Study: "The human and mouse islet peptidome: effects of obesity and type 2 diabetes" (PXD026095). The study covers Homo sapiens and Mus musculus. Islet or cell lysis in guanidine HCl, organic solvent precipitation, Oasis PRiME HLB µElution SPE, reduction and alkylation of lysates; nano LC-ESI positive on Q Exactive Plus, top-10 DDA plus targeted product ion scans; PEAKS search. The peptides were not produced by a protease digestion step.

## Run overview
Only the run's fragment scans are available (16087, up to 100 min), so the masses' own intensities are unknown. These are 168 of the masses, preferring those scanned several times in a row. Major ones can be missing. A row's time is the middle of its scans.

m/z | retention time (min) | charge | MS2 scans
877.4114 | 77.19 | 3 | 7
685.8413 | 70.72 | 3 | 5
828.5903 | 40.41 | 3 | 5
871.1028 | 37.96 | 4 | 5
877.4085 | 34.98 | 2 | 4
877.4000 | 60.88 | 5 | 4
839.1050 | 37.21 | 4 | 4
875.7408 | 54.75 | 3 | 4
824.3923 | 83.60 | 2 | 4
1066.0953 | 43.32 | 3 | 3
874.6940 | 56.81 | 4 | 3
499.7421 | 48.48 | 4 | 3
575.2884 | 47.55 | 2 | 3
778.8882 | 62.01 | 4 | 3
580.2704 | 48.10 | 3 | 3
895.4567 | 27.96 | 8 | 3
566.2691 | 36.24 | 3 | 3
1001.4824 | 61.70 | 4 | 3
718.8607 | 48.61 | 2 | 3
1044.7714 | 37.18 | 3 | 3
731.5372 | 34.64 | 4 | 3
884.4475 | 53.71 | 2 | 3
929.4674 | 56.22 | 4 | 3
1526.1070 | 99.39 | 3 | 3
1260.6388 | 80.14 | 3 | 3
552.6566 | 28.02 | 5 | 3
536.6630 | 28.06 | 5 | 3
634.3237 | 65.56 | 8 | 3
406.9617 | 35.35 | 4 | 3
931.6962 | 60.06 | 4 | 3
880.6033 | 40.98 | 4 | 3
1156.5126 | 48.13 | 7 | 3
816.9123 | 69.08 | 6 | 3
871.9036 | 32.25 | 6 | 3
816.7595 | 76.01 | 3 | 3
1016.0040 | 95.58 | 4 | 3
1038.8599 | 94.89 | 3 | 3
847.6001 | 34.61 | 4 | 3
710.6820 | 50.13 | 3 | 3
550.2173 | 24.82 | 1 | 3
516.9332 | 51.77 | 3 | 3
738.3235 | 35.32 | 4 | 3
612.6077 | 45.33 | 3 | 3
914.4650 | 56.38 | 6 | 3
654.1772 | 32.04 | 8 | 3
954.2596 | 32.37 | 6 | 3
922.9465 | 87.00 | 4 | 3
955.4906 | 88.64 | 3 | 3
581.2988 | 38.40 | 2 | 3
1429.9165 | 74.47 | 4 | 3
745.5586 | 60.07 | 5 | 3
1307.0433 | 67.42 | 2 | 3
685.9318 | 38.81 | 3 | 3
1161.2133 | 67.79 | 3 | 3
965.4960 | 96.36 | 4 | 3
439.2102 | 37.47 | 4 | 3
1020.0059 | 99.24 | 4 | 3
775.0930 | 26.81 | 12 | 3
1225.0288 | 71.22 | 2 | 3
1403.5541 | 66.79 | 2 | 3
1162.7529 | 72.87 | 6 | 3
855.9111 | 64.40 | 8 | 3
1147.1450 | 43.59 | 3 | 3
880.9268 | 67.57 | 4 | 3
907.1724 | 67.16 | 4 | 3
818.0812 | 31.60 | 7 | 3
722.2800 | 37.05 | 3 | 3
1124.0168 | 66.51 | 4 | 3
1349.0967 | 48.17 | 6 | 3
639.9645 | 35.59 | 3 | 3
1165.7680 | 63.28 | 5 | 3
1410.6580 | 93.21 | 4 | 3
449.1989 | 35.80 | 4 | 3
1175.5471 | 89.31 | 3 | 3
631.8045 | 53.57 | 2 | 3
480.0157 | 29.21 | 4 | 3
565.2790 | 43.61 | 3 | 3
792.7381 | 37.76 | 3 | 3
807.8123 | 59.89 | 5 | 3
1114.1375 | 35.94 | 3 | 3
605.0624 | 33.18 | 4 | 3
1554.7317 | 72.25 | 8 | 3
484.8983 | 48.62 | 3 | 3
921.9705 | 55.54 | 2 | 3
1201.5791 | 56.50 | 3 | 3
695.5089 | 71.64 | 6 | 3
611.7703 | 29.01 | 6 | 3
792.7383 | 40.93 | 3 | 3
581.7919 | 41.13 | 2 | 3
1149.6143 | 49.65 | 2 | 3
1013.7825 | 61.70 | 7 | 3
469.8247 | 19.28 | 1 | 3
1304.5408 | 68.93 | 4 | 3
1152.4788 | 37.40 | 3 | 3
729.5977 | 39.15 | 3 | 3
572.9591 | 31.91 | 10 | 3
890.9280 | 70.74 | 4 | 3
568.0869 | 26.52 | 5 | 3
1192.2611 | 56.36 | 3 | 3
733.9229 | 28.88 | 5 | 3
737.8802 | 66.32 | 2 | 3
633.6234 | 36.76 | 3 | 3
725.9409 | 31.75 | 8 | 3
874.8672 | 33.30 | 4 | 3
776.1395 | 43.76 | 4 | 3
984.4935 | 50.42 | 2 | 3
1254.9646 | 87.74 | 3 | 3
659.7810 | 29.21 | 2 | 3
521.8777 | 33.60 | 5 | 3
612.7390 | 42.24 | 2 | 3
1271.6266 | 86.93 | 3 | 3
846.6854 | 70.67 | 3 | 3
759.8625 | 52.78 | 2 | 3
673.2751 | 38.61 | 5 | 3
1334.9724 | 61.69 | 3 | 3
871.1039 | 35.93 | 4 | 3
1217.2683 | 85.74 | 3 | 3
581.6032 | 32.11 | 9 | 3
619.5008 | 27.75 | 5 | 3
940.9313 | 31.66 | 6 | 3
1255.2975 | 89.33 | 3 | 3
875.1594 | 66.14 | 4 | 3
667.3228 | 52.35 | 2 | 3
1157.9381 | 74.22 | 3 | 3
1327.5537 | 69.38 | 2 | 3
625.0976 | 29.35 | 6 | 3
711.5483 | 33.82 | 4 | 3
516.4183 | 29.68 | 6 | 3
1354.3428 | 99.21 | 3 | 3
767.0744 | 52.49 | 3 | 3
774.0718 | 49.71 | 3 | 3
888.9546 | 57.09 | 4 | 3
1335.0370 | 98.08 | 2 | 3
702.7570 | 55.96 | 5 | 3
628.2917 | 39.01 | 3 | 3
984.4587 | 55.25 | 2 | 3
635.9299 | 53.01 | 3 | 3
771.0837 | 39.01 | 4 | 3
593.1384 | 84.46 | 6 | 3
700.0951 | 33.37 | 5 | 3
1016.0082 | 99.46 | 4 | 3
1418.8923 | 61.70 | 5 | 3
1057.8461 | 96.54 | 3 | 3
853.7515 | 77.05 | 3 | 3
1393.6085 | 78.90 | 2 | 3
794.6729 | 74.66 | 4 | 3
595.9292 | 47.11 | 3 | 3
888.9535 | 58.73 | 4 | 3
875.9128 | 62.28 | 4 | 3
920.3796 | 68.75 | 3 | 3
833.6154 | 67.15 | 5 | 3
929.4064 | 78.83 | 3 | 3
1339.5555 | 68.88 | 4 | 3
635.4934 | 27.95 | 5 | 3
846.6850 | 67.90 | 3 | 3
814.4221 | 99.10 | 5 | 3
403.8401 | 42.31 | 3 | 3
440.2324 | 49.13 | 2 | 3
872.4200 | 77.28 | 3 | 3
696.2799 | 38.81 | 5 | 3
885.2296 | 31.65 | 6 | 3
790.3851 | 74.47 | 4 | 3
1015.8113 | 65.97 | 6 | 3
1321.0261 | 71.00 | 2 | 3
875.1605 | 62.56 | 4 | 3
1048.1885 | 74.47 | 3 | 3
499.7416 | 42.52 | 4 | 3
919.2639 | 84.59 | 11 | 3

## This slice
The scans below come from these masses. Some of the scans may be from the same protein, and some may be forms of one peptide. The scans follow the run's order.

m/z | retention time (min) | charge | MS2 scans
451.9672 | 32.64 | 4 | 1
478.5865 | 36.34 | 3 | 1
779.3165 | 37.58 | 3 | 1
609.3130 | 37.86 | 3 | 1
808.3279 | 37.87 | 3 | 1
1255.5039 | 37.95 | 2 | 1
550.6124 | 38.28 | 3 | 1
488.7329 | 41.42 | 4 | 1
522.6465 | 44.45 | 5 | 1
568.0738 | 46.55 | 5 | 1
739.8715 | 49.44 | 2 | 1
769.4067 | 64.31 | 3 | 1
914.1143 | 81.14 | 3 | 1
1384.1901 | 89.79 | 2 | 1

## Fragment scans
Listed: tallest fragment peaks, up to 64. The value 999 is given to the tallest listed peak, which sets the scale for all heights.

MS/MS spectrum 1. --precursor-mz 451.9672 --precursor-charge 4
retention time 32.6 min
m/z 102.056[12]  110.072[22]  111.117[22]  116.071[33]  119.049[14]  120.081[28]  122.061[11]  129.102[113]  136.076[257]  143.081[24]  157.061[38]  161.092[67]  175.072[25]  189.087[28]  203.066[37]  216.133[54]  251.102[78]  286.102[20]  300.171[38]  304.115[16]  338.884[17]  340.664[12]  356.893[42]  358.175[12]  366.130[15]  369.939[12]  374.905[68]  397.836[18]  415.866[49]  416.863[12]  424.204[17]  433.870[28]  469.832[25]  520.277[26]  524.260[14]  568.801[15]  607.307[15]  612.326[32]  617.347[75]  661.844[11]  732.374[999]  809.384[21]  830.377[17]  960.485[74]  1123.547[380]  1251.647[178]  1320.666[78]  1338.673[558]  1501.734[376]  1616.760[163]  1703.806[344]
Fragment assignments: 732.374 = y6, 424.204 = y7^2, 960.485 = y8, 1123.547 = y9, 1251.647 = y10, 1338.673 = y11, 1501.734 = y12, 1616.760 = y13, 1703.806 = y14, 189.087 = b2, 304.115 = b3, 358.175 = y6-NH3^2, 830.377 = y7-NH3, 1320.666 = y11-H2O, 286.102 = b3-H2O, 161.092 = a2, 175.072 = int. SD-CO, 203.066 = int. SD, 216.133 = int. SK, 251.102 = int. YS, 366.130 = int. SDY, 520.277 = int. KYLD, 136.076 = immonium Y
Candidate: TSDYSKYLDSRRAQD (very strong)
From: Pro-glucagon (Gcg, P55095, Mus musculus)

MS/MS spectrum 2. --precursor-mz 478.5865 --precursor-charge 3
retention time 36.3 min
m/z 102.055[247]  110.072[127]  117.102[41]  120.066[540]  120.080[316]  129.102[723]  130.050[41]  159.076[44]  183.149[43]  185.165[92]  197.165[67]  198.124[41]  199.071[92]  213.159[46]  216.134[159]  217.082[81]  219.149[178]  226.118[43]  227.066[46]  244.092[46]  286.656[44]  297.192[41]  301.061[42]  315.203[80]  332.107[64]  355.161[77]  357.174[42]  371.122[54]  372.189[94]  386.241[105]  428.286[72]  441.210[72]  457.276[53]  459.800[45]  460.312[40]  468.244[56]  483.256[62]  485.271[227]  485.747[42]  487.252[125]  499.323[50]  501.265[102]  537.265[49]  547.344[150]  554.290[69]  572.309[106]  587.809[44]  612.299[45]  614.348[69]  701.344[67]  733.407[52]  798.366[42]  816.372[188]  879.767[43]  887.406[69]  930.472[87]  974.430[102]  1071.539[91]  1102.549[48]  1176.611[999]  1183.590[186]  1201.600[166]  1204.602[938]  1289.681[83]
Fragment assignments: 120.066 = y1, 460.312 = y4, 547.344 = y5, 733.407 = y7, 372.189 = b3, 485.271 = b4, 572.309 = b5, 286.656 = b5^2, 701.344 = b6, 816.372 = b7, 887.406 = b8, 974.430 = b9, 1102.549 = b10, 1201.600 = b11, 102.055 = y1-H2O, 226.118 = b2-H2O, 355.161 = b3-NH3, 468.244 = b4-NH3, 554.290 = b5-H2O, 798.366 = b7-H2O, 1183.590 = b11-H2O, 216.134 = a2, 457.276 = a4, 297.192 = int. SKV-H2O, 315.203 = int. SKV, 332.107 = int. SED, 357.174 = int. DQL, 386.241 = int. ASKV, 428.286 = int. SKVI
Candidate: KDQLSEDASKVIT (very strong)
From: Secretogranin-2 (Scg2, Q03517, Mus musculus)

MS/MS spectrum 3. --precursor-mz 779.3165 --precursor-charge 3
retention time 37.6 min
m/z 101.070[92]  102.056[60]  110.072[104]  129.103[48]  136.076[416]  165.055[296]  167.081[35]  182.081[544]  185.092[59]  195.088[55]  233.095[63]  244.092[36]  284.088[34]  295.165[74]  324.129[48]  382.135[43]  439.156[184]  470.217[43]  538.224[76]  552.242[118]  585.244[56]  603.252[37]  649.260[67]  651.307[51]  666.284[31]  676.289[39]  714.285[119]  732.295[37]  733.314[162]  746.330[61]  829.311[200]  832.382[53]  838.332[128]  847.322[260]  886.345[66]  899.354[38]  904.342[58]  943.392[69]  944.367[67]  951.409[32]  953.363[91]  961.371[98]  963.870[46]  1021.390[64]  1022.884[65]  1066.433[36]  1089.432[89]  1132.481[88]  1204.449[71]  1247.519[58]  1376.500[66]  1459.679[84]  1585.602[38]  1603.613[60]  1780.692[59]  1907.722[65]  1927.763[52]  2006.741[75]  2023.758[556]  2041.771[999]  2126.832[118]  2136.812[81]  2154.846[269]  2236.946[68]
Fragment assignments: 182.081 = y1, 295.165 = y2, 676.289 = y5, 733.314 = y6, 832.382 = y7, 1132.481 = y10, 1247.519 = y11, 603.252 = b5, 732.295 = b6, 847.322 = b7, 904.342 = b8, 961.371 = b9, 1089.432 = b10, 1204.449 = b11, 1376.500 = b13, 1603.613 = b15, 899.354 = b17^2, 963.870 = b18^2, 2041.771 = b19, 1021.390 = b19^2, 2154.846 = b20, 470.217 = b4-H2O, 585.244 = b5-H2O, 714.285 = b6-H2O, 829.311 = b7-H2O, 1585.602 = b15-H2O, 1780.692 = b17-NH3, 2023.758 = b19-H2O, 102.056 = a1, 233.095 = a2, 195.088 = int. GH, 244.092 = int. QD, 324.129 = int. GHE, 382.135 = int. HED, 439.156 = int. GHED, 101.070 = immonium Q, 110.072 = immonium H, 136.076 = immonium Y
Candidate: EMARDEDGGQDGDQVGHEDLY (very strong)
From: Proenkephalin-B (Pdyn, O35417, Mus musculus)

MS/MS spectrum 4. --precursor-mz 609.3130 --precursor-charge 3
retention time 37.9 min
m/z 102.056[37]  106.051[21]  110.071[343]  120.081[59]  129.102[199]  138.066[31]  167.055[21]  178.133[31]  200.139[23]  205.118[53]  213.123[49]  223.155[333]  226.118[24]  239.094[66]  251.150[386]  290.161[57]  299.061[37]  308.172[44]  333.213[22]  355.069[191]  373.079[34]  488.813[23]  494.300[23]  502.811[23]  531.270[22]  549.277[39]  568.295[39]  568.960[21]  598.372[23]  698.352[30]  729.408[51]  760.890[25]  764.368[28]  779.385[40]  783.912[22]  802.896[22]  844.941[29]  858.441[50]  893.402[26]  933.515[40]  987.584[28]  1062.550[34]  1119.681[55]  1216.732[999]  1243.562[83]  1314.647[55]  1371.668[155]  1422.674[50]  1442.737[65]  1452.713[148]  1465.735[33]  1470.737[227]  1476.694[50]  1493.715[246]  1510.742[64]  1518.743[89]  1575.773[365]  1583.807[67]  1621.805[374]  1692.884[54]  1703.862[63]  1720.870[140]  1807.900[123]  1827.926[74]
Fragment assignments: 106.051 = y1, 205.118 = y2, 333.213 = y3, 933.515 = y8, 1062.550 = y9, 1518.743 = y14, 1575.773 = y15, 844.941 = y16^2, 251.150 = b2, 308.172 = b3, 549.277 = b6, 764.368 = b8, 893.402 = b9, 1422.674 = b13, 1493.715 = b14, 1621.805 = b15, 1720.870 = b16, 779.385 = y15-H2O^2, 290.161 = b3-H2O, 531.270 = b6-H2O, 1476.694 = b14-NH3, 802.896 = b15-NH3^2, 1703.862 = b16-NH3, 223.155 = a2, 1692.884 = a16, 200.139 = int. AK, 102.056 = immonium E, 110.071 = immonium H
Candidate: HLGPGSSQEMERLAKVS (very strong)
From: Secretogranin-2 (Scg2, Q03517, Mus musculus)

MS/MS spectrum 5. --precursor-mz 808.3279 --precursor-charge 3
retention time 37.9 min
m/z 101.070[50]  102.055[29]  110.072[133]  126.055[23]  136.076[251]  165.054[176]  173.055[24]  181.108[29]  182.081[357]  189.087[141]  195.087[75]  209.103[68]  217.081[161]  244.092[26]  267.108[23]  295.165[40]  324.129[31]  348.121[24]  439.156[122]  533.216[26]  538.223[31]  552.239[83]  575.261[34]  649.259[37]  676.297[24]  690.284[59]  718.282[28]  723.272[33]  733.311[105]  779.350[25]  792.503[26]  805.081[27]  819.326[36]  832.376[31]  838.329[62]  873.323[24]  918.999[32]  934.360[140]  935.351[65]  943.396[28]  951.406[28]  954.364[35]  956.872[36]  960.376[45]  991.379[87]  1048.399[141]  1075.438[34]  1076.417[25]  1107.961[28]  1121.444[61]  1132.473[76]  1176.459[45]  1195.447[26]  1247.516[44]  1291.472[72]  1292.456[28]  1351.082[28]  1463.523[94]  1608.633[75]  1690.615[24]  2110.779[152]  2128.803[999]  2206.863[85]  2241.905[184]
Relative to scan 3, the neutral mass is about 87.03 Da heavier. The peaks in common include that scan's y1, y2, y5, y6, y7, y10 and y11. Moved by the same mass: scan 3's b5 to 690.284 (b6 here), b6 to 819.326 (b7 here), b7 to 934.360 (b8 here), b8 to 991.379 (b9 here), b9 to 1048.399 (b10 here).
Fragment assignments: 182.081 = y1, 295.165 = y2, 676.297 = y5, 733.311 = y6, 832.376 = y7, 1132.473 = y10, 1247.516 = y11, 2206.863 = y20, 217.081 = b2, 348.121 = b3, 575.261 = b5, 690.284 = b6, 819.326 = b7, 934.360 = b8, 991.379 = b9, 1048.399 = b10, 1176.459 = b11, 1291.472 = b12, 1463.523 = b14, 2128.803 = b20, 2241.905 = b21, 1121.444 = b21^2, 723.272 = b14-H2O^2, 2110.779 = b20-H2O, 189.087 = a2, 173.055 = int. DG, 195.087 = int. GH, 244.092 = int. QD, 267.108 = int. HE, 324.129 = int. GHE, 439.156 = int. GHED, 101.070 = immonium Q, 102.055 = immonium E, 110.072 = immonium H, 136.076 = immonium Y
Candidate: SEMARDEDGGQDGDQVGHEDLY (very strong)
From: Proenkephalin-B (Pdyn, O35417, Mus musculus)

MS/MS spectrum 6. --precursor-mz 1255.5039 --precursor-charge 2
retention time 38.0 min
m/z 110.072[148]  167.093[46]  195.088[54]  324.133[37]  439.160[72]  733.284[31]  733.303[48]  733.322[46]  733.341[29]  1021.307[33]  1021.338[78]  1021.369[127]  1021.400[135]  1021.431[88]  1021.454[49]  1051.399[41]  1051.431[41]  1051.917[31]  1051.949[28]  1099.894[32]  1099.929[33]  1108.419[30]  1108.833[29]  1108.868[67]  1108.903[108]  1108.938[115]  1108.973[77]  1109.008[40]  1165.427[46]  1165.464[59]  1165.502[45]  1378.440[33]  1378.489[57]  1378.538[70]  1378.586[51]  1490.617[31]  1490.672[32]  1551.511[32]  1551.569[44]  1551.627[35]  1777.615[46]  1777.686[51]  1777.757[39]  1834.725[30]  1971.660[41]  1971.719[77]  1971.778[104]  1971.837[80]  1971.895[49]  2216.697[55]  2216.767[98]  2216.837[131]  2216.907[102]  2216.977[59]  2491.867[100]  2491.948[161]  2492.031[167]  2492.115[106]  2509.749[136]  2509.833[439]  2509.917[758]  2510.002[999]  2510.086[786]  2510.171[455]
Against scan 3, the neutral mass is about 174.07 Da heavier. The peaks in common include that scan's y6. Moved by the same mass, divided by the ion's charge: scan 3's b7 to 1021.400 (b9 here), b11 to 1378.538 (b13 here), b15 to 1777.686 (b17 here), b19^2 to 1108.419 (b21^2 here).
Fragment assignments: 733.322 = y6, 1021.400 = b9, 1378.538 = b13, 1777.686 = b17, 1834.725 = b18, 1971.778 = b19, 1108.419 = b21^2, 1099.929 = b21-NH3^2, 2510.002 = parent, 110.072 = immonium H
Candidate: SSEMARDEDGGQDGDQVGHEDLY (strong)
From: Proenkephalin-B (Pdyn, O35417, Mus musculus)

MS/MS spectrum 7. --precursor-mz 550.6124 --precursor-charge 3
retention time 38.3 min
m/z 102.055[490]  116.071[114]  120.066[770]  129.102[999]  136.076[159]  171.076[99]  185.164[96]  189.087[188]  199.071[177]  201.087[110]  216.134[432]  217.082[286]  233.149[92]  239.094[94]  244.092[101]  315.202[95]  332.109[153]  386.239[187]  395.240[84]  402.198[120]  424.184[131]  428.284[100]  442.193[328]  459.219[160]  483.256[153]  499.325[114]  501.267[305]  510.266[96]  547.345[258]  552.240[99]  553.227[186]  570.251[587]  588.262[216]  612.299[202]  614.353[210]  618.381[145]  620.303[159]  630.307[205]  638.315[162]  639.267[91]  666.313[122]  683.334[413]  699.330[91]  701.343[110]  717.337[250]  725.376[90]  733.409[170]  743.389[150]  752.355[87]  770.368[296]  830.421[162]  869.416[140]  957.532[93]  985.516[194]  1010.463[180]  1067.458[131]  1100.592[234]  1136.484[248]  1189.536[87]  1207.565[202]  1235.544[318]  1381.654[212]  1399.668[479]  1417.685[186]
Relative to scan 2, this peptide measures about 216.08 Da heavier. Recurring here: scan 2's y1, y5 and y7. Moved by the same mass: scan 2's b3 to 588.262 (b5 here), b4 to 701.343 (b6 here), b11 to 1417.685 (b13 here).
Fragment assignments: 120.066 = y1, 233.149 = y2, 547.345 = y5, 618.381 = y6, 733.409 = y7, 217.082 = b2, 588.262 = b5, 701.343 = b6, 459.219 = b8^2, 552.240 = b10^2, 1417.685 = b13, 199.071 = b2-H2O, 442.193 = b4-H2O, 570.251 = b5-H2O, 683.334 = b6-H2O, 770.368 = b7-H2O, 1399.668 = b13-H2O, 102.055 = a1, 189.087 = a2, 216.134 = int. SK, 244.092 = int. DQ, 315.202 = int. SKV, 332.109 = int. SED, 386.239 = int. ASKV, 402.198 = int. DASK, 428.284 = int. SKVI
Candidate: ESKDQLSEDASKVIT (very strong)
From: Secretogranin-2 (Scg2, Q03517, Mus musculus)

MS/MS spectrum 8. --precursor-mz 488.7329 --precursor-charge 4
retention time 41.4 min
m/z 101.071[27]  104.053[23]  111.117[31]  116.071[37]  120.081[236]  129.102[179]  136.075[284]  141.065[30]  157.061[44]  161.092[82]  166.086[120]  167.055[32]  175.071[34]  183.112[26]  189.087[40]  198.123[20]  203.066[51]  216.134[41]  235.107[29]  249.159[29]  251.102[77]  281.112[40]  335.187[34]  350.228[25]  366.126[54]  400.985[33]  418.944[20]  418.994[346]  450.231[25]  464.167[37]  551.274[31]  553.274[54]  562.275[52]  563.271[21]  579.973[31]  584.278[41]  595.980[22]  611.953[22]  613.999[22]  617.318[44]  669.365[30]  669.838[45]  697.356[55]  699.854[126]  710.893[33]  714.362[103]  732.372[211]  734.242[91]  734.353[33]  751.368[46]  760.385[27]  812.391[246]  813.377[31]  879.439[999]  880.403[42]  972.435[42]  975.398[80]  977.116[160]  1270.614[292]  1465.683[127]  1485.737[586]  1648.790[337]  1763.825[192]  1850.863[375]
Relative to scan 1, the neutral mass is about 147.06 Da heavier. Shared peaks include that scan's b2. Moved by the same mass: that scan's y6 to 879.439 (y7 here), y9 to 1270.614 (y10 here), y11 to 1485.737 (y12 here), y12 to 1648.790 (y13 here), y13 to 1763.825 (y14 here).
Fragment assignments: 166.086 = y1, 281.112 = y2, 879.439 = y7, 1270.614 = y10, 699.854 = y11^2, 1485.737 = y12, 1648.790 = y13, 1763.825 = y14, 1850.863 = y15, 189.087 = b2, 161.092 = a2, 175.071 = int. SD-CO, 198.123 = int. SK-H2O, 203.066 = int. SD, 216.134 = int. SK, 251.102 = int. YS, 366.126 = int. SDY, 101.071 = immonium Q, 120.081 = immonium F, 136.075 = immonium Y
Candidate: TSDYSKYLDSRRAQDF (very strong)
From: Pro-glucagon (Gcg, P55095, Mus musculus)

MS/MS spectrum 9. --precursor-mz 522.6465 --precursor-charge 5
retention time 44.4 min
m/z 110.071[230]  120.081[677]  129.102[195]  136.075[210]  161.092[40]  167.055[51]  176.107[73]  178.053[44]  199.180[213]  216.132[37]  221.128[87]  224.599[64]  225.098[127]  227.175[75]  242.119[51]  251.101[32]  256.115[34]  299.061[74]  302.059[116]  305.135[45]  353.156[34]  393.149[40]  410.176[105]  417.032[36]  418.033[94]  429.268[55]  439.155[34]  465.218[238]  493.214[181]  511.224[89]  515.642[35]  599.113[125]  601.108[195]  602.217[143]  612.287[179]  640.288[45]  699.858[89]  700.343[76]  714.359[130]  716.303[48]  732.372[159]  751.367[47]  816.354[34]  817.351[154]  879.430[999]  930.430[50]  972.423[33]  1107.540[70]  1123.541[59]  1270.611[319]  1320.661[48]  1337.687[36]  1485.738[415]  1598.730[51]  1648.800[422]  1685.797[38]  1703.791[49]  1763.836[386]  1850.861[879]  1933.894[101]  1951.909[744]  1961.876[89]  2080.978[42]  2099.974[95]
Compared with scan 8, the neutral mass is about 657.29 Da heavier. Shared peaks include that scan's y10, y11^2, y12, y13, y14 and y15.
Fragment assignments: 1107.540 = y9, 1270.611 = y10, 699.858 = y11^2, 1485.738 = y12, 1648.800 = y13, 1763.836 = y14, 1850.861 = y15, 1951.909 = y16, 225.098 = b2, 353.156 = b3, 410.176 = b4, 511.224 = b5, 256.115 = b5^2, 1933.894 = y16-H2O, 2080.978 = y17-H2O, 393.149 = b4-NH3, 493.214 = b5-H2O, 216.132 = int. SK, 251.101 = int. YS, 110.071 = immonium H, 120.081 = immonium F, 136.075 = immonium Y
Candidate: HSQGTFTSDYSKYLDSRRAQDF (very strong)
From: Pro-glucagon (Gcg, P55095, Mus musculus)

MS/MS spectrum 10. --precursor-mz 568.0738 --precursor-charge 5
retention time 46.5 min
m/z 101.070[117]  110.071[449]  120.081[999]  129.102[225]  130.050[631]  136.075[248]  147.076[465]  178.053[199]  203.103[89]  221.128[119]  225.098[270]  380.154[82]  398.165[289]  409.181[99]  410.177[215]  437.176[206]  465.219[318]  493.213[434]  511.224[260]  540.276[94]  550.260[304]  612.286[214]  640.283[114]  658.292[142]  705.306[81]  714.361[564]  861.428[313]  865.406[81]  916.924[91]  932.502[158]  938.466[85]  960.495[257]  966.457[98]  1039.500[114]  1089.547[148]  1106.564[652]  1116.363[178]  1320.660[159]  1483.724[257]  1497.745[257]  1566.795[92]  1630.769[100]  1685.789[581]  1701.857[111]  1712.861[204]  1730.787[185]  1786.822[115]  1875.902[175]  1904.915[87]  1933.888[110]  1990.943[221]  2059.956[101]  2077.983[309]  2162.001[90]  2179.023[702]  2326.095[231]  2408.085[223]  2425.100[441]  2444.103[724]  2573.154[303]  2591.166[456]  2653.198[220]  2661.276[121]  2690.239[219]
Against scan 9, this peptide measures about 227.14 Da heavier. Shared peaks include scan 9's b2, b4 and b5. Moved by the same mass: that scan's y10 to 1497.745 (y12 here), y12 to 1712.861 (y14 here), y13 to 1875.902 (y15 here), y14 to 1990.943 (y16 here), y15 to 2077.983 (y17 here).
Fragment assignments: 147.076 = y1, 1106.564 = y9, 1497.745 = y12, 1712.861 = y14, 1875.902 = y15, 938.466 = y15^2, 1990.943 = y16, 2077.983 = y17, 1039.500 = y17^2, 2179.023 = y18, 2326.095 = y19, 225.098 = b2, 410.177 = b4, 511.224 = b5, 658.292 = b6, 2444.103 = b21, 2591.166 = b22, 2690.239 = b23, 130.050 = y1-NH3, 1089.547 = y9-NH3, 2059.956 = y17-H2O, 2162.001 = y18-NH3, 493.213 = b5-H2O, 640.283 = b6-H2O, 2573.154 = b22-H2O, 101.070 = immonium Q, 110.071 = immonium H, 120.081 = immonium F, 136.075 = immonium Y
Candidate: HSQGTFTSDYSKYLDSRRAQDFVQ (very strong)
From: Pro-glucagon (Gcg, P55095, Mus musculus)

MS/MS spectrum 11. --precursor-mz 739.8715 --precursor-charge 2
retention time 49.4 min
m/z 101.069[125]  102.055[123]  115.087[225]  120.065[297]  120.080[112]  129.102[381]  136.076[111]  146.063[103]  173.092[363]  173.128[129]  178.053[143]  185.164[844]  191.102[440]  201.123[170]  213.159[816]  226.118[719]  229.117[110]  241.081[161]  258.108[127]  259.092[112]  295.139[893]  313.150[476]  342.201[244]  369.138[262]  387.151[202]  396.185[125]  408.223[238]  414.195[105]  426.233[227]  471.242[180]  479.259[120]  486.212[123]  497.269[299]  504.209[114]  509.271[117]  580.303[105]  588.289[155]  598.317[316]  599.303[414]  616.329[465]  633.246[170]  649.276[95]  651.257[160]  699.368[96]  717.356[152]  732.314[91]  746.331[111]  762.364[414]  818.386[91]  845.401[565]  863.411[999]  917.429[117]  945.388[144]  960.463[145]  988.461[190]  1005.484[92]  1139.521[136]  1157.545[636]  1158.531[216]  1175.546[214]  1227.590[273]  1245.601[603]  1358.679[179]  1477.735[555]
Fragment assignments: 120.065 = y1, 191.102 = y2, 616.329 = y6, 213.159 = b2, 342.201 = b3, 471.242 = b4, 599.303 = b5, 762.364 = b6, 863.411 = b7, 960.463 = b8, 1175.546 = b10, 102.055 = y1-H2O, 173.092 = y2-H2O, 598.317 = y6-H2O, 699.368 = y7-H2O, 845.401 = b7-H2O, 1157.545 = b10-H2O, 1158.531 = b10-NH3, 185.164 = a2, 173.128 = int. SL-CO, 201.123 = int. SL, 226.118 = int. PQ, 229.117 = int. VE, 241.081 = int. EE-H2O, 258.108 = int. EQ, 259.092 = int. EE, 295.139 = int. PQS-H2O, 313.150 = int. PQS, 369.138 = int. EEQ-H2O, 387.151 = int. EEQ, 414.195 = int. TPQS, 426.233 = int. PQSL, 497.269 = int. PQSLA, 101.069 = immonium Q, 136.076 = immonium Y
Candidate: IVEEQYTPQSLAT (very strong)
From: Secretogranin-2 (Scg2, Q03517, Mus musculus)
Probably mixed in: WSRMDQLAKELT, charge 2, m/z 739.38; its peaks: 917.429 = b7, 988.461 = b8, 1245.601 = b10, 1358.679 = b11

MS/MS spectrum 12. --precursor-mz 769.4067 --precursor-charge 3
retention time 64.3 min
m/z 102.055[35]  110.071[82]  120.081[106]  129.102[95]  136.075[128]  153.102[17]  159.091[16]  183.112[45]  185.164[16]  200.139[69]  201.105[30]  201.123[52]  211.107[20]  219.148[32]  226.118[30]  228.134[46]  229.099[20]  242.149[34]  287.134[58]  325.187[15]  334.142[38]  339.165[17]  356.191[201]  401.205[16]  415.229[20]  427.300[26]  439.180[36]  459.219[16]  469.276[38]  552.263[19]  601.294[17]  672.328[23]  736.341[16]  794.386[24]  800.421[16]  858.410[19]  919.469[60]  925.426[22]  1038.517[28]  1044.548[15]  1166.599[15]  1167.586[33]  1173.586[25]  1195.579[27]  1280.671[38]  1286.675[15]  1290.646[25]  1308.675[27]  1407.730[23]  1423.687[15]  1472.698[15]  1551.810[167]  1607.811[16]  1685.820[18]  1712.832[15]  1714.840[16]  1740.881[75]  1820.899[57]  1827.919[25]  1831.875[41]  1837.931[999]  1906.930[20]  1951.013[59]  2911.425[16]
Fragment assignments: 287.134 = y3, 415.229 = y4, 601.294 = y6, 672.328 = y7, 800.421 = y8, 1044.548 = y10, 1173.586 = y11, 1286.675 = y12, 1740.881 = y16, 1837.931 = y17, 919.469 = y17^2, 1951.013 = y18, 228.134 = b2, 356.191 = b3, 469.276 = b4, 1820.899 = y17-NH3, 211.107 = b2-NH3, 339.165 = b3-NH3, 200.139 = a2, 242.149 = int. LQ, 439.180 = int. PPED, 552.263 = int. PPEDL, 102.055 = immonium E
Candidate: NLQIPPEDLIEMLKAGEKPNG (very strong)
From: Secretogranin-2 (Scg2, Q03517, Mus musculus)

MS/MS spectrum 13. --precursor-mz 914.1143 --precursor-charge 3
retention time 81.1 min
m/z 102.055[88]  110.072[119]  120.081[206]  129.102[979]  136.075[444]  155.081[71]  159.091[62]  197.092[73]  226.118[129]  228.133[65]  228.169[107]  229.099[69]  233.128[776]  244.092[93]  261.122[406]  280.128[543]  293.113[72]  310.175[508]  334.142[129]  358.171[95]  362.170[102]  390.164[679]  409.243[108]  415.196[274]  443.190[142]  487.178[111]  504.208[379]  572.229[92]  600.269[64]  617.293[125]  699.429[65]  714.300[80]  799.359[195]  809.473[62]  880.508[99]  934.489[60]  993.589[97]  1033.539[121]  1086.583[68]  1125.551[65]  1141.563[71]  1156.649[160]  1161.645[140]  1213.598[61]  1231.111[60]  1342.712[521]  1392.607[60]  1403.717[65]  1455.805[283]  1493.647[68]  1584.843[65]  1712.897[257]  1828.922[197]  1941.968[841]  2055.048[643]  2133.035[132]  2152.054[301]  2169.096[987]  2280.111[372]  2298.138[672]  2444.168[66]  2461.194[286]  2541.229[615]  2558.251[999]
Fragment assignments: 310.175 = y2, 409.243 = y3, 809.473 = y6, 880.508 = y7, 993.589 = y8, 1156.649 = y9, 1342.712 = y11, 1455.805 = y12, 1584.843 = y13, 1712.897 = y14, 1941.968 = y16, 2055.048 = y17, 2169.096 = y18, 2298.138 = y19, 2461.194 = y20, 1231.111 = y20^2, 2558.251 = y21, 280.128 = b3, 443.190 = b4, 572.229 = b5, 799.359 = b7, 2152.054 = y18-NH3, 2280.111 = y19-H2O, 2444.168 = y20-NH3, 2541.229 = b22-H2O, 155.081 = a2, 415.196 = a4, 228.133 = int. NL, 228.169 = int. VK, 233.128 = int. PY-CO, 244.092 = int. EN, 261.122 = int. PY, 293.113 = int. YE, 390.164 = int. PYE, 487.178 = int. NDQE, 504.208 = int. PYEN, 617.293 = int. PYENL, 102.055 = immonium E, 136.075 = immonium Y
Candidate: [Gln->pyro-Glu]-QAPYENLNDQELGEYLARMLVKY (very strong)
From: Secretogranin-2 (Scg2, Q03517, Mus musculus)

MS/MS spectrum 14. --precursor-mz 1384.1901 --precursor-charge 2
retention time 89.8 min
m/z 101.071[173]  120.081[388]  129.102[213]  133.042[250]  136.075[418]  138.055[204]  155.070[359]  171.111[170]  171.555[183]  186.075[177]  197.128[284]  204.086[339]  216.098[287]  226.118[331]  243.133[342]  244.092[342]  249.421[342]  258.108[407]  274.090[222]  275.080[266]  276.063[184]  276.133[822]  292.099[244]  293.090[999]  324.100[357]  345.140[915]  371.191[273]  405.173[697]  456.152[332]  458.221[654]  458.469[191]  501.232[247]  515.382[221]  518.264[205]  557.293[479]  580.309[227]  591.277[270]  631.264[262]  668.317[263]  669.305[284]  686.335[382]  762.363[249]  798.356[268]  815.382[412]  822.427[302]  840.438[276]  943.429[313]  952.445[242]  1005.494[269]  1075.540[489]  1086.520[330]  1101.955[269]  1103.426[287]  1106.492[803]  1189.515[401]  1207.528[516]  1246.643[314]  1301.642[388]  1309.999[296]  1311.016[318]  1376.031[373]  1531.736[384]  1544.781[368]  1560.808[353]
Fragment assignments: 1560.808 = y14, 216.098 = b2, 345.140 = b3, 458.221 = b4, 557.293 = b5, 686.335 = b6, 815.382 = b7, 943.429 = b8, 1106.492 = b9, 1207.528 = b10, 371.191 = y3-NH3, 518.264 = y4-NH3, 668.317 = b6-H2O, 669.305 = b6-NH3, 798.356 = b7-NH3, 1189.515 = b10-H2O, 405.173 = int. FQE, 101.071 = immonium Q, 120.081 = immonium F, 136.075 = immonium Y
Candidate: TNEIVEEQYTPQSLATLESVFQEL-[Amidated] (strong)
From: Secretogranin-2 (Scg2, Q03517, Mus musculus)

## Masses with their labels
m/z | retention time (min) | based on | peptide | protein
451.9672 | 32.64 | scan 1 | TSDYSKYLDSRRAQD | Gcg
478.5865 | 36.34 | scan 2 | KDQLSEDASKVIT | Scg2
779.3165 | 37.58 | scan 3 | EMARDEDGGQDGDQVGHEDLY | Pdyn
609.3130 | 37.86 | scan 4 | HLGPGSSQEMERLAKVS | Scg2
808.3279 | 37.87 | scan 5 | SEMARDEDGGQDGDQVGHEDLY | Pdyn
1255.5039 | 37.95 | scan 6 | SSEMARDEDGGQDGDQVGHEDLY | Pdyn
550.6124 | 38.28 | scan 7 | ESKDQLSEDASKVIT | Scg2
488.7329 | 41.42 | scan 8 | TSDYSKYLDSRRAQDF | Gcg
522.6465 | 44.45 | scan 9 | HSQGTFTSDYSKYLDSRRAQDF | Gcg
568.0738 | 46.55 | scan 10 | HSQGTFTSDYSKYLDSRRAQDFVQ | Gcg
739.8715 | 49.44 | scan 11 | IVEEQYTPQSLAT | Scg2
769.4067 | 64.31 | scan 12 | NLQIPPEDLIEMLKAGEKPNG | Scg2
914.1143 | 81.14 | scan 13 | [Gln->pyro-Glu]-QAPYENLNDQELGEYLARMLVKY | Scg2
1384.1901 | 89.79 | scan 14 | TNEIVEEQYTPQSLATLESVFQEL-[Amidated] | Scg2

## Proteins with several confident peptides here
- Scans 1, 8, 9 and 10: 4 peptides of Pro-glucagon (Gcg, P55095, Mus musculus). These scans cover residues 53-76 of its 180 residues.
- Scans 2, 4, 7, 11, 12, 13 and 14: 7 peptides of Secretogranin-2 (Scg2, Q03517, Mus musculus). These scans cover residues 184-207, 300-314, 359-379, 493-515 and 550-566 of its 617 residues.
- Scans 3, 5 and 6: 3 peptides of Proenkephalin-B (Pdyn, O35417, Mus musculus). These scans cover residues 177-199 of its 248 residues.